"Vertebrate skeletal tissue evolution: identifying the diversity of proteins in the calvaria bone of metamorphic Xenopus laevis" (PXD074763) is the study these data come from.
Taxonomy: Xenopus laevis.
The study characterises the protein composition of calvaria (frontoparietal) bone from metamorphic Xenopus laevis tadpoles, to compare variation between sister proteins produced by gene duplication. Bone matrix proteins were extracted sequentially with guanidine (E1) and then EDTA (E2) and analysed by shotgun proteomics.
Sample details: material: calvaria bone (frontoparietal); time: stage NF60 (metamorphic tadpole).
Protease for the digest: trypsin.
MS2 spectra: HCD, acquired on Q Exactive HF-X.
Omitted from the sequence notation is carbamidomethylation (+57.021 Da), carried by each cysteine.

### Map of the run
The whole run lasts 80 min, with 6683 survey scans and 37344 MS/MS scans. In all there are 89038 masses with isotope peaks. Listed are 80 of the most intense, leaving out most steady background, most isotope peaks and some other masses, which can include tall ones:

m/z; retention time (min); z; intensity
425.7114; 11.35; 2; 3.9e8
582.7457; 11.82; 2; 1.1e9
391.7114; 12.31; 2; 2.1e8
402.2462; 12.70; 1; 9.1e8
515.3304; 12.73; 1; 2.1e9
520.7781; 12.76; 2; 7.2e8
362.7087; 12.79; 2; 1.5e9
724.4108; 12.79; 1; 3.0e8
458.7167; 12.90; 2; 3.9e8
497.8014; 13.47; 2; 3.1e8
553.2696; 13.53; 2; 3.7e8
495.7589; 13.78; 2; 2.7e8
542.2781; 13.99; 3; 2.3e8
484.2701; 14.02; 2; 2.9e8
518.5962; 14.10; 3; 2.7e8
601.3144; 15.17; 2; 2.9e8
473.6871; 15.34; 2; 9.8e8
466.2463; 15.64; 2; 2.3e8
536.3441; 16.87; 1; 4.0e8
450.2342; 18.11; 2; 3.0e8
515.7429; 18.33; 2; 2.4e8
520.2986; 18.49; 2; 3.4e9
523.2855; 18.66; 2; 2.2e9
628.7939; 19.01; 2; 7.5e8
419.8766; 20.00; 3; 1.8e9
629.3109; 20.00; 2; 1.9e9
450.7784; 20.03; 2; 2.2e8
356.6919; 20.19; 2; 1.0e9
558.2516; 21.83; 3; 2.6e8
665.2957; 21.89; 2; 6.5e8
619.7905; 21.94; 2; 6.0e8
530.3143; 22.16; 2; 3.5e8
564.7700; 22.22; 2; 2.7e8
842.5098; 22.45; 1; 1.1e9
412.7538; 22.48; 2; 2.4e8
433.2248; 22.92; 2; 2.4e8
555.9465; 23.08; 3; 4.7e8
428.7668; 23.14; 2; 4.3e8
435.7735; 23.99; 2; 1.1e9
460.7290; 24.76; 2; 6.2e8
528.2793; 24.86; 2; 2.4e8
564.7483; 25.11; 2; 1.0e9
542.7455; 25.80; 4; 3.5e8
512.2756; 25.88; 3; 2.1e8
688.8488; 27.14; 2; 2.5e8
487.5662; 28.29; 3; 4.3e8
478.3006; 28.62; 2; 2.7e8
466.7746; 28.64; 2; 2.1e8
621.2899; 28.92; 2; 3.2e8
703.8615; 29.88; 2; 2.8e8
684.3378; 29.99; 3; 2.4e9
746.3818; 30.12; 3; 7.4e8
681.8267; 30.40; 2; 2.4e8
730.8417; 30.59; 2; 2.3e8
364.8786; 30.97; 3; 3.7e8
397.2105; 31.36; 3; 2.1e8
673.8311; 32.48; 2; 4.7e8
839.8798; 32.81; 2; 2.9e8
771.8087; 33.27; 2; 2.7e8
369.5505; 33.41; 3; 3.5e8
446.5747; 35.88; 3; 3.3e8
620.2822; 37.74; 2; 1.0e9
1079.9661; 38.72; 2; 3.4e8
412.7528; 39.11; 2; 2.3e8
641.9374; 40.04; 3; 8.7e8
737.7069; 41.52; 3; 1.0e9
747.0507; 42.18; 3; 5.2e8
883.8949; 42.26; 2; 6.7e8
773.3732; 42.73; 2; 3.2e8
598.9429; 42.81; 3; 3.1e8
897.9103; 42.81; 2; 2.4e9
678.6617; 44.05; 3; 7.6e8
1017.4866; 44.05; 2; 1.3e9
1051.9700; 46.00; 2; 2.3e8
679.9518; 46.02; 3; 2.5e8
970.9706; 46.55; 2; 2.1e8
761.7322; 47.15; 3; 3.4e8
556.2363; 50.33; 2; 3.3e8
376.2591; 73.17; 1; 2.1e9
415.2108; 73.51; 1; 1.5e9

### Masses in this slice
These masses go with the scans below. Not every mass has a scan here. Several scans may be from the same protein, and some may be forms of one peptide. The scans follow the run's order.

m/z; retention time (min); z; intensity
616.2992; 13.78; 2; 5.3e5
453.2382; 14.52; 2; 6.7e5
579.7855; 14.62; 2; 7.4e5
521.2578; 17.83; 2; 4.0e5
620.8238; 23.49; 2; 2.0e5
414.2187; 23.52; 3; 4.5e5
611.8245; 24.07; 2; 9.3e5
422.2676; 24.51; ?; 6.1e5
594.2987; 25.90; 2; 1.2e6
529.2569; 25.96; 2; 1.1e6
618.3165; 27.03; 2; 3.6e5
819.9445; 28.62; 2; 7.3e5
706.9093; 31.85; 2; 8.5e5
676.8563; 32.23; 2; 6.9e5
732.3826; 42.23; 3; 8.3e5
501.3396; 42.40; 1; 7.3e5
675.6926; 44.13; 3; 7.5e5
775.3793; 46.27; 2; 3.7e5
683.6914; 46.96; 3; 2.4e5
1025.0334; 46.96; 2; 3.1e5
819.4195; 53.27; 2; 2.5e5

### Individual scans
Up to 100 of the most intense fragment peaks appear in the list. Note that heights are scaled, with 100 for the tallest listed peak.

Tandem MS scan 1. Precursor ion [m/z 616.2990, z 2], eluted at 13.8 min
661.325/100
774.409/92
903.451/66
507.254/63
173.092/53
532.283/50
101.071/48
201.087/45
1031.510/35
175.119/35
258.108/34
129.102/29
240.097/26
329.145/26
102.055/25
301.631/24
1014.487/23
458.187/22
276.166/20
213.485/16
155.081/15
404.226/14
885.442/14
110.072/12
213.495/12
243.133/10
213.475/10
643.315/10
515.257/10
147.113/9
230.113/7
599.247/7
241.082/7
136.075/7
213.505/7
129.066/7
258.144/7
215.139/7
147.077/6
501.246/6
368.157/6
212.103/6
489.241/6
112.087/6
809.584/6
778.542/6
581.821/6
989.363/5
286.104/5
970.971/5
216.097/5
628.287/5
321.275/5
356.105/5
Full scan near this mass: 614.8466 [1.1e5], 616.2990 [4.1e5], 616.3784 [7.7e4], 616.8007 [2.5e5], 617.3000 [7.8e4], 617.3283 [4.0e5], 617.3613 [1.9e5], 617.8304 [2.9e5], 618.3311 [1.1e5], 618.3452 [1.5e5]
Likeliest peptide: AEQEIEQQTR
Confidence: very strong
Close rivals: none
Ions assigned:
immonium Q 101.071
immonium E 102.055
immonium R-NH3 112.087
a(2) 173.092
y(1) 175.119
b(2) 201.087
int. QT-H2O 212.103
int. EI-CO 215.139
int. QT 230.113
int. EQ-H2O 240.097
int. EI 243.133
int. EQ 258.108
y(2) 276.166
b(3) 329.145
y(3) 404.226
b(4) 458.187
y(8)-H2O^2 507.254
y(4)-NH3 515.257
y(4) 532.283
y(5)-H2O 643.315
y(5) 661.325
y(6) 774.409
y(7)-H2O 885.442
y(7) 903.451
y(8)-NH3 1014.487
y(8) 1031.510

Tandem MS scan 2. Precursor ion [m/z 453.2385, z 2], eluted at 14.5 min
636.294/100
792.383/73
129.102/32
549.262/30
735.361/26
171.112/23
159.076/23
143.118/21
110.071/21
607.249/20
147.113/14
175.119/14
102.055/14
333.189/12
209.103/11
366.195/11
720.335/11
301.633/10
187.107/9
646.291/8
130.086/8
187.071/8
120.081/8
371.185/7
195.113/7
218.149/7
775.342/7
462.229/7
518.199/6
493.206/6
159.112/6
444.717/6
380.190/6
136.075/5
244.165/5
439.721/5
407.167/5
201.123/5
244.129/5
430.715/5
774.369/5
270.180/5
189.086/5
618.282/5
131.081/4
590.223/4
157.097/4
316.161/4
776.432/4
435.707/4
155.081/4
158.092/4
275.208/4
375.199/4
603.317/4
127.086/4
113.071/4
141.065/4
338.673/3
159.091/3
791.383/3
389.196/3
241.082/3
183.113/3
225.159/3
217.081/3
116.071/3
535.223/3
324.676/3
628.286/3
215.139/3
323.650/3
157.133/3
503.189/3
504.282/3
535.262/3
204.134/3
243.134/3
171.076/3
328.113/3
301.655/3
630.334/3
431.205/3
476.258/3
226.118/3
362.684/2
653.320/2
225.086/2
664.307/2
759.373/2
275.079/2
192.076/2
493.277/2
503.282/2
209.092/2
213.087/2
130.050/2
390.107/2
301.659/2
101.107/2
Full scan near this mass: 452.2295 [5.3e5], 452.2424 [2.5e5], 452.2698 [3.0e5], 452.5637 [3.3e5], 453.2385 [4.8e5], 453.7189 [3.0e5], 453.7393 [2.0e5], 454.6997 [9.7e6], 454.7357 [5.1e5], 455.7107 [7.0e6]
Likeliest peptide: LGVSSEGTR
Confidence: very strong
Close rivals: none
Ions assigned:
immonium E 102.055
int. GV-CO 129.102
int. GT-CO 131.081
int. GT-H2O 141.065
a(2) 143.118
int. GV 157.097
y(1)-NH3 158.092
int. GT 159.076
int. VS-CO 159.112
b(2) 171.112
y(1) 175.119
int. EG 187.071
int. VS 187.107
int. SE-CO 189.086
int. SE 217.081
int. GVS-H2O 226.118
int. GVS 244.129
b(3) 270.180
y(3)-NH3 316.161
y(3) 333.189
y(4) 462.229
y(5) 549.262
y(6)-H2O 618.282
y(6) 636.294
y(7) 735.361
y(8)-H2O 774.369
y(8) 792.383

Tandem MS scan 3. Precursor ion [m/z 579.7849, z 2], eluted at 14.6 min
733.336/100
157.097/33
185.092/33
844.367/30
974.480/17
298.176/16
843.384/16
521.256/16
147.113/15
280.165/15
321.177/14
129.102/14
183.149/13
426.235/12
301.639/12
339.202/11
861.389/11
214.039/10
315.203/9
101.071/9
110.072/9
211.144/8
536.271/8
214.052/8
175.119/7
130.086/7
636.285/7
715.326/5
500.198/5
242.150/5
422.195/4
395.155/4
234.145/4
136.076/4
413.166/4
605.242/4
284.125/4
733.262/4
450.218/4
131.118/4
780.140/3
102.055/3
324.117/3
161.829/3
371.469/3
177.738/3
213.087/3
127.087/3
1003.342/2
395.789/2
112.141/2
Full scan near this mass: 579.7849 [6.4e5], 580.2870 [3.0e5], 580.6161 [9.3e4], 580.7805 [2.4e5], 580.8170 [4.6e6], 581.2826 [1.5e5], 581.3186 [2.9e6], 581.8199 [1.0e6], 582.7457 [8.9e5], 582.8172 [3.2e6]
Likeliest peptide: SPIQPDAESSK
Confidence: very strong
Close rivals: none
Ions assigned:
immonium Q 101.071
immonium E 102.055
y(1)-H2O 129.102
y(1)-NH3 130.086
y(1) 147.113
a(2) 157.097
int. PI-CO 183.149
b(2) 185.092
int. PI 211.144
int. PD 213.087
y(2) 234.145
int. IQ 242.150
b(3)-H2O 280.165
int. PDA 284.125
b(3) 298.176
y(3) 321.177
int. PIQ 339.202
int. PDAE 413.166
y(8)-H2O^2 422.195
b(4) 426.235
y(4) 450.218
int. PDAES 500.198
y(5) 521.256
y(10)^2 536.271
y(6) 636.285
y(7)-H2O 715.326
y(7) 733.336
y(8)-H2O 843.384
y(8)-NH3 844.367
y(8) 861.389
y(9) 974.480

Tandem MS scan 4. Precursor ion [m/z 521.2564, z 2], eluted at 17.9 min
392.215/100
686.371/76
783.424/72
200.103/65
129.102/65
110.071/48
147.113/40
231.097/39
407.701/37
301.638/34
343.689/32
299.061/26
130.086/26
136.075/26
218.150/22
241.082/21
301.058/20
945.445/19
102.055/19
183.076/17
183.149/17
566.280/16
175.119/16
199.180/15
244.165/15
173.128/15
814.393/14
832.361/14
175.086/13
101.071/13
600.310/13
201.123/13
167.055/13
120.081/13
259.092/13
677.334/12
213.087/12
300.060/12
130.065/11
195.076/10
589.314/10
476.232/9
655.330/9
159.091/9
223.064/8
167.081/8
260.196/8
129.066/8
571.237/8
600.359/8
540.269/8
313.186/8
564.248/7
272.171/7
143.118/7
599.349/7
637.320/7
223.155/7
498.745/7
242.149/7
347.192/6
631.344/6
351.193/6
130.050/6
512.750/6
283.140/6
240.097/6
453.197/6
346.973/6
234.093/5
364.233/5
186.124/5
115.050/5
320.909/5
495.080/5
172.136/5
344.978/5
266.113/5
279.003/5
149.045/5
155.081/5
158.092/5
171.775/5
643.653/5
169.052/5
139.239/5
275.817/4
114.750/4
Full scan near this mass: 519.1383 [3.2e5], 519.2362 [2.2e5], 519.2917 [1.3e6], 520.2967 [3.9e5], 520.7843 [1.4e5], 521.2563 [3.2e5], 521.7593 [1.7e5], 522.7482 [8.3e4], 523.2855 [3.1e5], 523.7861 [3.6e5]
Likeliest peptide: EEPPLEEAK
Confidence: very strong
Close rivals: none
Ions assigned:
a(1) 102.055
y(1)-H2O 129.102
y(1)-NH3 130.086
y(1) 147.113
y(2)-NH3 201.123
y(2) 218.150
a(2) 231.097
b(2)-H2O 241.082
b(2) 259.092
y(6)^2 343.689
y(3) 347.192
y(7)^2 392.215
b(4) 453.197
y(4) 476.232
prec-NH3^2 512.750
int. PLEEA 540.269
b(5) 566.280
y(5) 589.314
int. PPLEEA 637.320
y(6) 686.371
y(7) 783.424

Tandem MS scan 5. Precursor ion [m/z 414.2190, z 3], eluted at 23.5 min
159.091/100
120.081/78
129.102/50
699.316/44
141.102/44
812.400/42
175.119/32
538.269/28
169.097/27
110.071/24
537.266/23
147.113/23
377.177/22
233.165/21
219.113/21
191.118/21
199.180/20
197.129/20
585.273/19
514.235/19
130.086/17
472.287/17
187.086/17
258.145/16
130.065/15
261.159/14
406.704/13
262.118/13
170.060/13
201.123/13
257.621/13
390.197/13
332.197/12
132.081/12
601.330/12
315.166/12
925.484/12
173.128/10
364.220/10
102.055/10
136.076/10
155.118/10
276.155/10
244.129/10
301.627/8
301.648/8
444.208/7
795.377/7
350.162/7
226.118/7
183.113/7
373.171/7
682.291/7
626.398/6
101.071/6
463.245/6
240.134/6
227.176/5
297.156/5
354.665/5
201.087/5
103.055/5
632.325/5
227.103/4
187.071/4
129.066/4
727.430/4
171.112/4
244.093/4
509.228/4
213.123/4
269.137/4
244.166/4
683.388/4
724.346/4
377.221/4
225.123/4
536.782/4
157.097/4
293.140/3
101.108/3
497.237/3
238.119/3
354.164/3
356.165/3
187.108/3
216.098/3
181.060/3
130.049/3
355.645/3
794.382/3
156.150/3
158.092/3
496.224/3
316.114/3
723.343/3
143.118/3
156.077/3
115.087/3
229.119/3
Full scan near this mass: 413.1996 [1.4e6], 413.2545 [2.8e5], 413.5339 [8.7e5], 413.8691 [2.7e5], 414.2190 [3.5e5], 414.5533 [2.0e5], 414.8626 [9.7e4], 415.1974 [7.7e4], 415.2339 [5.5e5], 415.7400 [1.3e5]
Likeliest peptide: PAFLLNAHSDR
Confidence: very strong
Close rivals: none
Ions assigned:
immonium H 110.071
immonium F 120.081
a(2) 141.102
y(1)-NH3 158.092
b(2) 169.097
y(1) 175.119
y(4)^2 257.621
y(5)^2 293.140
int. AFL 332.197
y(6)^2 350.162
y(3) 377.177
y(7)^2 406.704
y(8)^2 463.245
y(4)-H2O 496.224
y(4) 514.235
y(9)^2 536.782
y(5) 585.273
y(6)-NH3 682.291
y(6) 699.316
y(7)-H2O 794.382
y(7)-NH3 795.377
y(7) 812.400
y(8) 925.484

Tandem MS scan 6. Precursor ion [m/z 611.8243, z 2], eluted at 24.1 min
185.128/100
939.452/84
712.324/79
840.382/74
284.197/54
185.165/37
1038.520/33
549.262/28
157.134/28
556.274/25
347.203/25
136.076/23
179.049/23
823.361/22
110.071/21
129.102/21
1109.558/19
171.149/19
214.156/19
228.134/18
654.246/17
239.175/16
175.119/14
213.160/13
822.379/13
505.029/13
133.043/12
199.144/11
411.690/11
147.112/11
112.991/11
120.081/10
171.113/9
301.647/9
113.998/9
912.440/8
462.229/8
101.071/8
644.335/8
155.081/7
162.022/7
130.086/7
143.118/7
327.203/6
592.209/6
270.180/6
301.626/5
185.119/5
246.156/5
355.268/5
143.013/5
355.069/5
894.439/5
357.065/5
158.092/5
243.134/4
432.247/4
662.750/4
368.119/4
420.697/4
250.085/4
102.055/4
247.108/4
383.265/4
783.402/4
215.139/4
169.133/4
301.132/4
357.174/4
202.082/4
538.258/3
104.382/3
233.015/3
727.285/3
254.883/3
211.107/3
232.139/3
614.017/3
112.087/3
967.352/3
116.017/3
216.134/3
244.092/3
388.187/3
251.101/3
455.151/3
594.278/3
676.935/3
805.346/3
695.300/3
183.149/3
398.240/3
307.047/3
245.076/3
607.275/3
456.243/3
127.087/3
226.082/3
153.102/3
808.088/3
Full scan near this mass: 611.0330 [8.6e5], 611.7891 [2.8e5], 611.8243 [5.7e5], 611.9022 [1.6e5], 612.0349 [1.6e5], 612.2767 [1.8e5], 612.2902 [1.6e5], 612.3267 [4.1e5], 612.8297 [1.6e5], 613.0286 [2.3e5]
Likeliest peptide: IAVVQYSDTAR
Confidence: very strong
Close rivals: none
Ions assigned:
immonium Q 101.071
immonium R-NH3 112.087
immonium Y 136.076
int. AV-CO 143.118
a(2) 157.134
y(1)-NH3 158.092
int. AV 171.113
int. VV-CO 171.149
y(1) 175.119
b(2) 185.128
int. VV 199.144
int. VQ 228.134
y(2) 246.156
int. YS 251.101
int. AVV 270.180
b(3) 284.197
int. VVQ 327.203
y(3) 347.203
a(4) 355.268
b(4) 383.265
int. AVVQ 398.240
y(7)-H2O^2 411.690
y(7)^2 420.697
y(4) 462.229
y(5) 549.262
y(6)-NH3 695.300
y(6) 712.324
y(7)-H2O 822.379
y(7)-NH3 823.361
y(7) 840.382
y(8) 939.452
y(9) 1038.520
y(10) 1109.558

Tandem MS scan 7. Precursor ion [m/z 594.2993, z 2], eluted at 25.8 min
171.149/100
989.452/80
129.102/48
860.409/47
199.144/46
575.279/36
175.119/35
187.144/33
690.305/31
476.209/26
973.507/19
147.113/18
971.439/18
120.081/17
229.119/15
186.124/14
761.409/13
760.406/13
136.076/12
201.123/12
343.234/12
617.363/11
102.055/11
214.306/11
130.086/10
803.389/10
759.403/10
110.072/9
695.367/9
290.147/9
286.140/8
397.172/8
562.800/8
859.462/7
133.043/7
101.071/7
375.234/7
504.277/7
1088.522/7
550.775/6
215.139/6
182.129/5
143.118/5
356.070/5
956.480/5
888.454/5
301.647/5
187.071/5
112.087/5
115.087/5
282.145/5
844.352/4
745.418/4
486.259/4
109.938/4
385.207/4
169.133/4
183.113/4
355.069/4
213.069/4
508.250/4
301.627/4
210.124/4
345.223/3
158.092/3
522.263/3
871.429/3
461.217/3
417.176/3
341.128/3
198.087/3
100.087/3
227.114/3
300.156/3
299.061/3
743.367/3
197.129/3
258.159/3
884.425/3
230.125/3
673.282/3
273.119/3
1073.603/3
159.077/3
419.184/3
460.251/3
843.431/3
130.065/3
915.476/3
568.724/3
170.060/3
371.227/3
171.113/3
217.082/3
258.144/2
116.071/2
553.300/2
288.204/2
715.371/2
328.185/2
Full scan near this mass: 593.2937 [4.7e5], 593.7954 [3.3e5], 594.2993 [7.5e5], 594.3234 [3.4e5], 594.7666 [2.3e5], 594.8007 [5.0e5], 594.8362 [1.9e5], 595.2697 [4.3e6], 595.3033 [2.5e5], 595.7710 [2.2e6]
Likeliest peptide: VVEGLDVGEDR
Confidence: very strong
Close rivals: none
Ions assigned:
immonium E 102.055
immonium R-NH3 112.087
int. GL-CO 143.118
y(1)-NH3 158.092
int. EG-CO 159.077
int. GL 171.113
a(2) 171.149
y(1) 175.119
int. EG 187.071
b(2) 199.144
int. VE-CO 201.123
int. VE 229.119
y(2)-NH3 273.119
int. EGL-H2O 282.145
int. VEG 286.140
y(2) 290.147
int. EGL 300.156
b(3) 328.185
b(4) 385.207
y(3) 419.184
y(4) 476.209
y(5) 575.279
y(6)-NH3 673.282
y(6) 690.305
y(7) 803.389
y(8) 860.409
y(9)-H2O 971.439
y(9) 989.452
y(10) 1088.522

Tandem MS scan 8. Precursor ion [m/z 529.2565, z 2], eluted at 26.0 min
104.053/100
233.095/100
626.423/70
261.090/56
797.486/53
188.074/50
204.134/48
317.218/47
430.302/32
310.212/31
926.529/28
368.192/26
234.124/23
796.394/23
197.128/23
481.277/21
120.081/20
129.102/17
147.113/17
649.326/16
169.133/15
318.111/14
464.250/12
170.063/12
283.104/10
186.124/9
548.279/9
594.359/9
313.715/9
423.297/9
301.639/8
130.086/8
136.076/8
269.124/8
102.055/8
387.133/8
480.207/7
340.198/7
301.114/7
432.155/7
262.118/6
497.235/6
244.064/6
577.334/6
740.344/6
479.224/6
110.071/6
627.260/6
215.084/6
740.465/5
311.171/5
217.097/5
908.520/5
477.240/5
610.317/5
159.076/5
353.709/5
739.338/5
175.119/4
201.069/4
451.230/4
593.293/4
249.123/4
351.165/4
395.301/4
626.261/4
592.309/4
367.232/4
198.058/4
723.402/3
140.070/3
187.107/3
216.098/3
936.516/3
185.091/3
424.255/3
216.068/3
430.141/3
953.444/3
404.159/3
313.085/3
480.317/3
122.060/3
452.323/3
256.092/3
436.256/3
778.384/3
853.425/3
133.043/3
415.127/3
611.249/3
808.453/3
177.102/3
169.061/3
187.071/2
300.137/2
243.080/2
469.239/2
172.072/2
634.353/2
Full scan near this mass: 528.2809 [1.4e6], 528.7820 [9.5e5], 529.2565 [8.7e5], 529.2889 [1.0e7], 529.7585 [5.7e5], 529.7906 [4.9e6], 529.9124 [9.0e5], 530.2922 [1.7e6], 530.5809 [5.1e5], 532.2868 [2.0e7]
Likeliest peptide: NFFTASAGSR
Confidence: strong
Close rivals: none
Ions assigned:
immonium F 120.081
y(1) 175.119
a(2) 234.124
b(2) 262.118
y(5) 477.240
y(6) 548.279
y(7) 649.326
b(7) 739.338
y(8)-H2O 778.384
y(8) 796.394

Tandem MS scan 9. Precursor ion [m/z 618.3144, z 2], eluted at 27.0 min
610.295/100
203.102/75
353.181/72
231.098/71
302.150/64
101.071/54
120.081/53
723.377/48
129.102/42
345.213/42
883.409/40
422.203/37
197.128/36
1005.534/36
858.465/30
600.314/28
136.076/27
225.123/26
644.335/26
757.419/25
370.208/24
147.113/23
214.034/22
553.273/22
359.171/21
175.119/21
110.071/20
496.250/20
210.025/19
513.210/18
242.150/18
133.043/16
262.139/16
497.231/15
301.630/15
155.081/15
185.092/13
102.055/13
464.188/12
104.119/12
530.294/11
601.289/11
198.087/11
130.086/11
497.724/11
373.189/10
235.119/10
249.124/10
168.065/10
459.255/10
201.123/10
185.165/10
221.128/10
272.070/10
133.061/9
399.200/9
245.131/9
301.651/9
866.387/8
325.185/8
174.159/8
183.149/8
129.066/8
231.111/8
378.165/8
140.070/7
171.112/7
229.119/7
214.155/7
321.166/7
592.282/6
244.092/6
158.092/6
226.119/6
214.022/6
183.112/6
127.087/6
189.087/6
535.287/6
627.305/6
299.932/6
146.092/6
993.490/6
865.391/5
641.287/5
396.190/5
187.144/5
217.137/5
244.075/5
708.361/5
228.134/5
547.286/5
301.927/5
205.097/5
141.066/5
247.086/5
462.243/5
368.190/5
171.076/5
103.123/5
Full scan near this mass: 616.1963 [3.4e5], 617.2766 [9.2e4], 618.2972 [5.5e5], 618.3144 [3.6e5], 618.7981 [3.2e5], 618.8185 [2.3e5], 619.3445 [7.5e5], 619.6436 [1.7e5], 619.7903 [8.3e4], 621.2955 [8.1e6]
Likeliest peptide: TEFTLNANPTK
Confidence: very strong
Close rivals: none
Ions assigned:
immonium E 102.055
immonium F 120.081
y(1)-H2O 129.102
y(1)-NH3 130.086
y(1) 147.113
a(2) 203.102
b(2) 231.098
y(3) 345.213
y(7)-H2O^2 370.208
b(3) 378.165
y(4) 459.255
y(5) 530.294
y(6)-NH3 627.305
y(6) 644.335
y(7) 757.419
y(8) 858.465
y(9) 1005.534

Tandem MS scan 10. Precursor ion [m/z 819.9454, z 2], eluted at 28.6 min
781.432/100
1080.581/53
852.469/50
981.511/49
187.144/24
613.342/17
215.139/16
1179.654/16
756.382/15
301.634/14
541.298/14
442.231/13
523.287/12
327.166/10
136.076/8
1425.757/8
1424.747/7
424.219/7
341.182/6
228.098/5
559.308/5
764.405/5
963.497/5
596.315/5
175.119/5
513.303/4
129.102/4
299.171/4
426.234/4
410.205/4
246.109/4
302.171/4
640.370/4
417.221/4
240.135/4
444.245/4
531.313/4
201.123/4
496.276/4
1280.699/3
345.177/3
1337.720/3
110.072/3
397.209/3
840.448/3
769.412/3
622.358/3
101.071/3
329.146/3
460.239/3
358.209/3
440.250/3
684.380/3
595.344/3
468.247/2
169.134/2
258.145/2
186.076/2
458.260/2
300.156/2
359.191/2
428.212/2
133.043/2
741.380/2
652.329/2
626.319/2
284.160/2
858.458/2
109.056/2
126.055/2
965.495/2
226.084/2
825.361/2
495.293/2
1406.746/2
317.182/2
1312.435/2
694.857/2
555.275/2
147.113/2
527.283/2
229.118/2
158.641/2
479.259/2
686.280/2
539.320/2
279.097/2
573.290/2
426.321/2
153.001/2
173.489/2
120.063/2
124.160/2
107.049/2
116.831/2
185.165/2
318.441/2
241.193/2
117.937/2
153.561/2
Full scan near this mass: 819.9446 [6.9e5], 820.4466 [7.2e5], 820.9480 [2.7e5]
Likeliest peptide: TLSGTVVEAPAPVNQR
Confidence: very strong
Close rivals: none
Ions assigned:
immonium Q 101.071
y(1) 175.119
a(2) 187.144
int. LS 201.123
b(2) 215.139
int. SGT-H2O 228.098
int. VE 229.118
int. APA 240.135
int. SGT 246.109
int. LSG 258.145
b(3)-H2O 284.160
int. VEA 300.156
b(3) 302.171
b(4)-H2O 341.182
int. SGTV 345.177
b(4) 359.191
int. VEAP 397.209
y(3) 417.221
b(5)-H2O 442.231
b(5) 460.239
int. PAPVN 479.259
a(6) 531.313
b(6)-H2O 541.298
b(6) 559.308
y(5)-NH3 596.315
y(5) 613.342
b(7)-H2O 640.370
y(6) 684.380
y(7)-NH3 764.405
y(7) 781.432
b(9)-H2O 840.448
y(8) 852.469
b(9) 858.458
y(9)-H2O 963.497
y(9) 981.511
y(10) 1080.581
y(11) 1179.654
y(12) 1280.699
y(13) 1337.720
y(14)-H2O 1406.746
y(14) 1424.747
y(14) 13C 1425.757

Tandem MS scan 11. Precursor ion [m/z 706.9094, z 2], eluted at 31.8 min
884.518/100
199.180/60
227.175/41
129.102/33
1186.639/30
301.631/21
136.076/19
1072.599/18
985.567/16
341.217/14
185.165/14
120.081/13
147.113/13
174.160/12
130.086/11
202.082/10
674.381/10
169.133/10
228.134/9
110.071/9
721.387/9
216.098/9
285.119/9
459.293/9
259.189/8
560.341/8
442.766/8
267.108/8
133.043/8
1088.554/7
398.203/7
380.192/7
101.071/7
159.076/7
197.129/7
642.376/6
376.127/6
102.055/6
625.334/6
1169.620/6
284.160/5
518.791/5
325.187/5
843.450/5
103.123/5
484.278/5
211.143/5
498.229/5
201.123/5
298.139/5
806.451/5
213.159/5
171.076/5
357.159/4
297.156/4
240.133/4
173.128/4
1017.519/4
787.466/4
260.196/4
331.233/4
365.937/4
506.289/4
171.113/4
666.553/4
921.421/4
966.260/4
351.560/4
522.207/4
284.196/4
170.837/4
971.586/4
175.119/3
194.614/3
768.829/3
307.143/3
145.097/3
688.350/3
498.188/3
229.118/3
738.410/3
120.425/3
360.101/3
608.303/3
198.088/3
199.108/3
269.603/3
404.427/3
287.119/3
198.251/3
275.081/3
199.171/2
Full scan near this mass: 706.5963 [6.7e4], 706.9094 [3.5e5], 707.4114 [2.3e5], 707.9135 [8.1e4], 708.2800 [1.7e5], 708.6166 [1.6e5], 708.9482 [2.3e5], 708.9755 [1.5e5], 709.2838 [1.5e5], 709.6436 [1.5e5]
Likeliest peptide: ILNSTPLNTGAALK
Confidence: very strong
Close rivals: none
Ions assigned:
y(1)-H2O 129.102
y(1)-NH3 130.086
y(1) 147.113
int. TG 159.076
int. TP-CO 171.113
int. NT-H2O 198.088
int. TP 199.108
a(2) 199.180
int. NS 202.082
int. PL 211.143
int. NT 216.098
b(2) 227.175
int. LN 228.134
y(2) 260.196
int. PLN 325.187
y(3) 331.233
b(3) 341.217
y(9)^2 442.766
y(5) 459.293
y(10)-H2O^2 484.278
y(6) 560.341
y(7) 674.381
y(8) 787.466
y(9) 884.518
y(10) 985.567
y(11) 1072.599
y(12)-NH3 1169.620
y(12) 1186.639

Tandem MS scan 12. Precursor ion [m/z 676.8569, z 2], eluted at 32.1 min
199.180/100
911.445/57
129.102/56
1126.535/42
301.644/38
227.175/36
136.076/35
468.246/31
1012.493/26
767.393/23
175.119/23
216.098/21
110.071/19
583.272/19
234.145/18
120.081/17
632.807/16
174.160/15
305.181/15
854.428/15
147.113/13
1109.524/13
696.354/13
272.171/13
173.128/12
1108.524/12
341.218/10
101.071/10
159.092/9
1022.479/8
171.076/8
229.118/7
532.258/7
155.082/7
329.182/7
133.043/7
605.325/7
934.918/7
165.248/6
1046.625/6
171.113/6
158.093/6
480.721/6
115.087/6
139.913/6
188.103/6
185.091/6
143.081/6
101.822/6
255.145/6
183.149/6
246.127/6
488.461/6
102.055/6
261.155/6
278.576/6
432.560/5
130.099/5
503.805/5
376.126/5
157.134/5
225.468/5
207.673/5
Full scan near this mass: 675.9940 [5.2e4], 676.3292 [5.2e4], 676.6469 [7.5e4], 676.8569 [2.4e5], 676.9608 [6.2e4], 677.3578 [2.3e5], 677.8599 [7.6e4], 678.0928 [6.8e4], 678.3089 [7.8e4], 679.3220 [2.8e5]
Likeliest peptide: LLNTGSALDYASK
Confidence: very strong
Close rivals: none
Ions assigned:
y(1)-H2O 129.102
immonium Y 136.076
y(1) 147.113
int. NT-CO 188.103
a(2) 199.180
int. NT 216.098
b(2) 227.175
int. LD 229.118
y(2) 234.145
y(3) 305.181
int. LNT 329.182
b(3) 341.218
y(4) 468.246
y(5) 583.272
y(6) 696.354
y(7) 767.393
y(8) 854.428
y(9) 911.445
y(10) 1012.493
y(11)-H2O 1108.524
y(11)-H2O 13C 1109.524
y(11) 1126.535

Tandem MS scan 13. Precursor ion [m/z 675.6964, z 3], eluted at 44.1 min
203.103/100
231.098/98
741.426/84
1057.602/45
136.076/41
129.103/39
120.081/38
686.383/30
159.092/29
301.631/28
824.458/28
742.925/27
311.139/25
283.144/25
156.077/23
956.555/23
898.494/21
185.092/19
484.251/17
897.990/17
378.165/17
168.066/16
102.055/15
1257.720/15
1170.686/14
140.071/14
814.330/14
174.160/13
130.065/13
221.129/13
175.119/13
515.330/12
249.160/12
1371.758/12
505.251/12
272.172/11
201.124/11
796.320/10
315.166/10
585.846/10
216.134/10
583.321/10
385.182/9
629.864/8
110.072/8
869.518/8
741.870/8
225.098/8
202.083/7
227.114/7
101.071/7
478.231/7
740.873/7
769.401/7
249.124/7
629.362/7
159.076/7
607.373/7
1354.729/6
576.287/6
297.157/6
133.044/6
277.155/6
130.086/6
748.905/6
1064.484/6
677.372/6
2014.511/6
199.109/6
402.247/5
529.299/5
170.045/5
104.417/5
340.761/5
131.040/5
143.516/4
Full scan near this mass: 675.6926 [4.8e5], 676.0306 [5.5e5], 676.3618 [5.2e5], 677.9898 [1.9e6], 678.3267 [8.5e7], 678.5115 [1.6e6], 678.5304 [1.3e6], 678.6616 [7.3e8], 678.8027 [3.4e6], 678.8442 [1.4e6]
Likeliest peptide: TEFYLNSLTSKPELLNR
Confidence: very strong
Close rivals: none
Ions assigned:
immonium E 102.055
immonium F 120.081
immonium Y 136.076
y(1) 175.119
int. SL 201.124
int. NS 202.083
a(2) 203.103
int. SK 216.134
b(2) 231.098
int. YL-CO 249.160
int. YL 277.155
int. FY-CO 283.144
int. LNS-H2O 297.157
int. FY 311.139
int. LNS 315.166
b(3) 378.165
y(3) 402.247
int. YLNS 478.231
y(4) 515.330
y(9)^2 529.299
y(10)^2 585.846
y(11)^2 629.362
y(11)^2 13C 629.864
y(12)-H2O^2 677.372
y(12)^2 686.383
y(6) 741.426
y(13)^2 742.925
y(14)^2 824.458
y(7) 869.518
y(15)^2 897.990
y(15)^2 13C 898.494
y(8) 956.555
y(9) 1057.602
y(10) 1170.686
y(11) 1257.720
y(12)-NH3 1354.729
y(12) 1371.758

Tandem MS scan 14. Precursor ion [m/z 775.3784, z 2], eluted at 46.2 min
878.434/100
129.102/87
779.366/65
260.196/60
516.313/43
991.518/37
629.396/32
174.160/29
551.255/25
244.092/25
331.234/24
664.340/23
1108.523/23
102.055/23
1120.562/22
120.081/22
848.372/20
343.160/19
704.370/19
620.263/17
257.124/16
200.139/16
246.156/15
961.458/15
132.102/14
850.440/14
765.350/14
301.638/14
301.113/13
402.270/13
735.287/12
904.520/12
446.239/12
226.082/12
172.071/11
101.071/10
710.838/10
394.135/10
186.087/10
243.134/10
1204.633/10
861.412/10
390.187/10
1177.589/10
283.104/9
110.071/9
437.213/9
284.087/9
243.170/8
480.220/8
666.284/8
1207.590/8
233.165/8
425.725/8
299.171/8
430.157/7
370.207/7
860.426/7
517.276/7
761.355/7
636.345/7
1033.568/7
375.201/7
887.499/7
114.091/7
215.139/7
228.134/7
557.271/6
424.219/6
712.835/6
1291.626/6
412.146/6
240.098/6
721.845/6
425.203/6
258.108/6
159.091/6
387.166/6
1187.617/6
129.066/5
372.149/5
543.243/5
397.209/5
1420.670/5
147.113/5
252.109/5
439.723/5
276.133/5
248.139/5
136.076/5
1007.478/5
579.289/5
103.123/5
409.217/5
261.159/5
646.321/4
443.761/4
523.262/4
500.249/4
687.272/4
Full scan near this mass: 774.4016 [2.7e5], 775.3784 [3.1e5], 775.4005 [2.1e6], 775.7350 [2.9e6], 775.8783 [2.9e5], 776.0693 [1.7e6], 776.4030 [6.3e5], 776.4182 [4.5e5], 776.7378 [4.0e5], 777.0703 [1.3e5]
Likeliest peptide: QDVVFLIDGSDDAR
Confidence: very strong
Close rivals: none
Ions assigned:
a(1) 101.071
immonium F 120.081
b(2)-H2O 226.082
b(2) 244.092
y(2) 246.156
b(3) 343.160
b(4)-H2O 424.219
b(4)-NH3 425.203
y(6) 620.263
y(7) 735.287
y(8) 848.372
y(9) 961.458
y(10) 1108.523
y(11) 1207.590

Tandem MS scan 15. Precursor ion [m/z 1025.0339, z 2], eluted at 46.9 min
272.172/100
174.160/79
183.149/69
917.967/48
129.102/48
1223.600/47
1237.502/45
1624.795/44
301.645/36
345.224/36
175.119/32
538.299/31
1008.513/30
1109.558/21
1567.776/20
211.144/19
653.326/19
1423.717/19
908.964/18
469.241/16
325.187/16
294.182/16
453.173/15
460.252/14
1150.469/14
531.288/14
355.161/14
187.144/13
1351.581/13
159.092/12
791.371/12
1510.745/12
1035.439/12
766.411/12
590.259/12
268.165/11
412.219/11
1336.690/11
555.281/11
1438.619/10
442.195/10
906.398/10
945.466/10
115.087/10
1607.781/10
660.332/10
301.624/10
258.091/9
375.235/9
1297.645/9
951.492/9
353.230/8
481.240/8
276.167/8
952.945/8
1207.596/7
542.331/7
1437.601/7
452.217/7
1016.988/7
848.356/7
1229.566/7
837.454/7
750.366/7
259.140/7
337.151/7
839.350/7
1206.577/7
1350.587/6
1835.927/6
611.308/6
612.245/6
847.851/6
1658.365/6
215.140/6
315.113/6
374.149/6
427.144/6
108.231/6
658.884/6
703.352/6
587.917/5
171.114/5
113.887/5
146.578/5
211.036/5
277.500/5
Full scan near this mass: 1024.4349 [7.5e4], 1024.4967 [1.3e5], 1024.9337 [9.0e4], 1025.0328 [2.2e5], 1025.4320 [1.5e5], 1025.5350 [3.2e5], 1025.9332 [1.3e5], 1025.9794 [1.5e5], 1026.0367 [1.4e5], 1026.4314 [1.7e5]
Likeliest peptide: LTPIGGSSLNTGNALDYVTR
Confidence: very strong
Close rivals: none
Ions assigned:
y(1) 175.119
a(2) 187.144
b(2) 215.140
y(2)-NH3 259.140
int. PIG 268.165
y(2) 276.167
b(3)-H2O 294.182
int. PIGG 325.187
y(3) 375.235
int. PIGGS 412.219
y(4) 538.299
y(10)^2 555.281
y(5) 653.326
y(12)-NH3^2 660.332
y(13)-H2O^2 703.352
y(6) 766.411
y(7) 837.454
y(18)-H2O^2 908.964
y(18)^2 917.967
y(8) 951.492
y(9) 1008.513
y(10) 1109.558
y(11)-NH3 1206.577
y(11) 1223.600
y(12) 1336.690
y(13) 1423.717
y(14) 1510.745
y(15) 1567.776
y(16)-NH3 1607.781
y(16) 1624.795

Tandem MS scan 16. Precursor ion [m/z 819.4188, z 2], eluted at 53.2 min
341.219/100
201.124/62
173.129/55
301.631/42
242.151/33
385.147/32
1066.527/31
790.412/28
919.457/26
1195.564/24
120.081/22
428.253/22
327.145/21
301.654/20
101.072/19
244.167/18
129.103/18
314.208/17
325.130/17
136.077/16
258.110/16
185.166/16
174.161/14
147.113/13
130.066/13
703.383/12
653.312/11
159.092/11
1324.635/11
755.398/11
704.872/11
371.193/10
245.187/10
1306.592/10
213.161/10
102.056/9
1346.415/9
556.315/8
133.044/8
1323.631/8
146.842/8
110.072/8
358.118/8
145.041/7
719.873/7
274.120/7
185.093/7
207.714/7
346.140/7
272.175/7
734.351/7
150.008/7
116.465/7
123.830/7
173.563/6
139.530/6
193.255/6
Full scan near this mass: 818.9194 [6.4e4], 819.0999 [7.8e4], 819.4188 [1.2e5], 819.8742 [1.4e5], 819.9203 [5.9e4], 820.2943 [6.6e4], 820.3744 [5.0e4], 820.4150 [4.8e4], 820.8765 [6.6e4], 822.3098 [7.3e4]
Likeliest peptide: SLLQEFESFQSPPK with an M+1 precursor
Confidence: very strong
Close rivals: none
Ions assigned:
immonium Q 101.072
immonium E 102.056
immonium F 120.081
y(1)-H2O 129.103
y(1) 147.113
a(2) 173.129
int. SP 185.093
b(2) 201.124
int. LQ 242.151
y(2) 244.167
int. QE 258.110
b(3) 314.208
y(3) 341.219
int. LQE 371.193
y(4) 428.253
y(5) 556.315
y(11)-H2O^2 653.312
y(6) 703.383
y(7) 790.412
y(8) 919.457
y(9) 1066.527
y(10) 1195.564
y(11)-NH3 1306.592
y(11) 1323.631
y(11) 13C 1324.635

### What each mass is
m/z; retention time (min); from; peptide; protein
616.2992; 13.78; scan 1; AEQEIEQQTR; Neurosecretory protein VGF (A0A8J0TUR0)
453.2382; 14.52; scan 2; LGVSSEGTR; Collagen alpha-3(VI) chain isoform X1 (A0A8J1LTS1)
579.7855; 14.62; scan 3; SPIQPDAESSK; Neurosecretory protein VGF (A0A8J0TUR0)
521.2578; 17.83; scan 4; EEPPLEEAK; alpha-N-acetylgalactosaminide alpha-2,6-sialyltransferase (A0A974BTU1)
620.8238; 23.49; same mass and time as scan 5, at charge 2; PAFLLNAHSDR; Collagen alpha-3(VI) chain isoform X1 (A0A8J1LTS1)
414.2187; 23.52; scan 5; PAFLLNAHSDR; Collagen alpha-3(VI) chain isoform X1 (A0A8J1LTS1)
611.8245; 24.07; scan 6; IAVVQYSDTAR; Collagen alpha-3(VI) chain isoform X1 (A0A8J1LTS1)
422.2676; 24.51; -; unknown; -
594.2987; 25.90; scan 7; VVEGLDVGEDR; Collagen alpha-3(VI) chain isoform X1 (A0A8J1LTS1)
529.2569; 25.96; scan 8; NFFTASAGSR; Collagen alpha-3(VI) chain isoform X1 (A0A8J1LTS1)
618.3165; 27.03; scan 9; TEFTLNANPTK; Collagen alpha-3(VI) chain isoform X1 (A0A8J1LTS1)
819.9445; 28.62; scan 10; TLSGTVVEAPAPVNQR; Collagen alpha-3(VI) chain isoform X1 (A0A8J1LTS1)
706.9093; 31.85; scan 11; ILNSTPLNTGAALK; Collagen alpha-3(VI) chain isoform X1 (A0A8J1LTS1)
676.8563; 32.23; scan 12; LLNTGSALDYASK; Collagen alpha-3(VI) chain isoform X1 (A0A8J1LTS1)
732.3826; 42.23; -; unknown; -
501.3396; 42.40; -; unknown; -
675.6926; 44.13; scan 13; TEFYLNSLTSKPELLNR; Collagen alpha-3(VI) chain isoform X1 (A0A8J1LTS1)
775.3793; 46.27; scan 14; QDVVFLIDGSDDAR; Collagen alpha-3(VI) chain isoform X1 (A0A8J1LTS1)
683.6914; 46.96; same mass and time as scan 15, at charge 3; LTPIGGSSLNTGNALDYVTR; Collagen alpha-3(VI) chain isoform X1 (A0A8J1LTS1)
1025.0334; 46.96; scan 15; LTPIGGSSLNTGNALDYVTR; Collagen alpha-3(VI) chain isoform X1 (A0A8J1LTS1)
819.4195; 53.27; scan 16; SLLQEFESFQSPPK with an M+1 precursor; Neurosecretory protein VGF (A0A8J0TUR0)

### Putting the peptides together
- Scans 1, 3 and 16: 3 peptides of Neurosecretory protein VGF (LOC108703510, A0A8J0TUR0). These scans cover residues 96-119 and 144-154 of its 566 residues.
- Scans 2, 5, 6, 7, 8, 9, 10, 11, 12, 13, 14 and 15: 12 peptides of Collagen alpha-3(VI) chain isoform X1 (LOC398368, A0A8J1LTS1). These scans cover residues 82-92, 305-318, 323-332, 414-429, 460-468, 480-496, 629-642, 655-665, 668-689, 706-718 and 897-916 of its 3347 residues.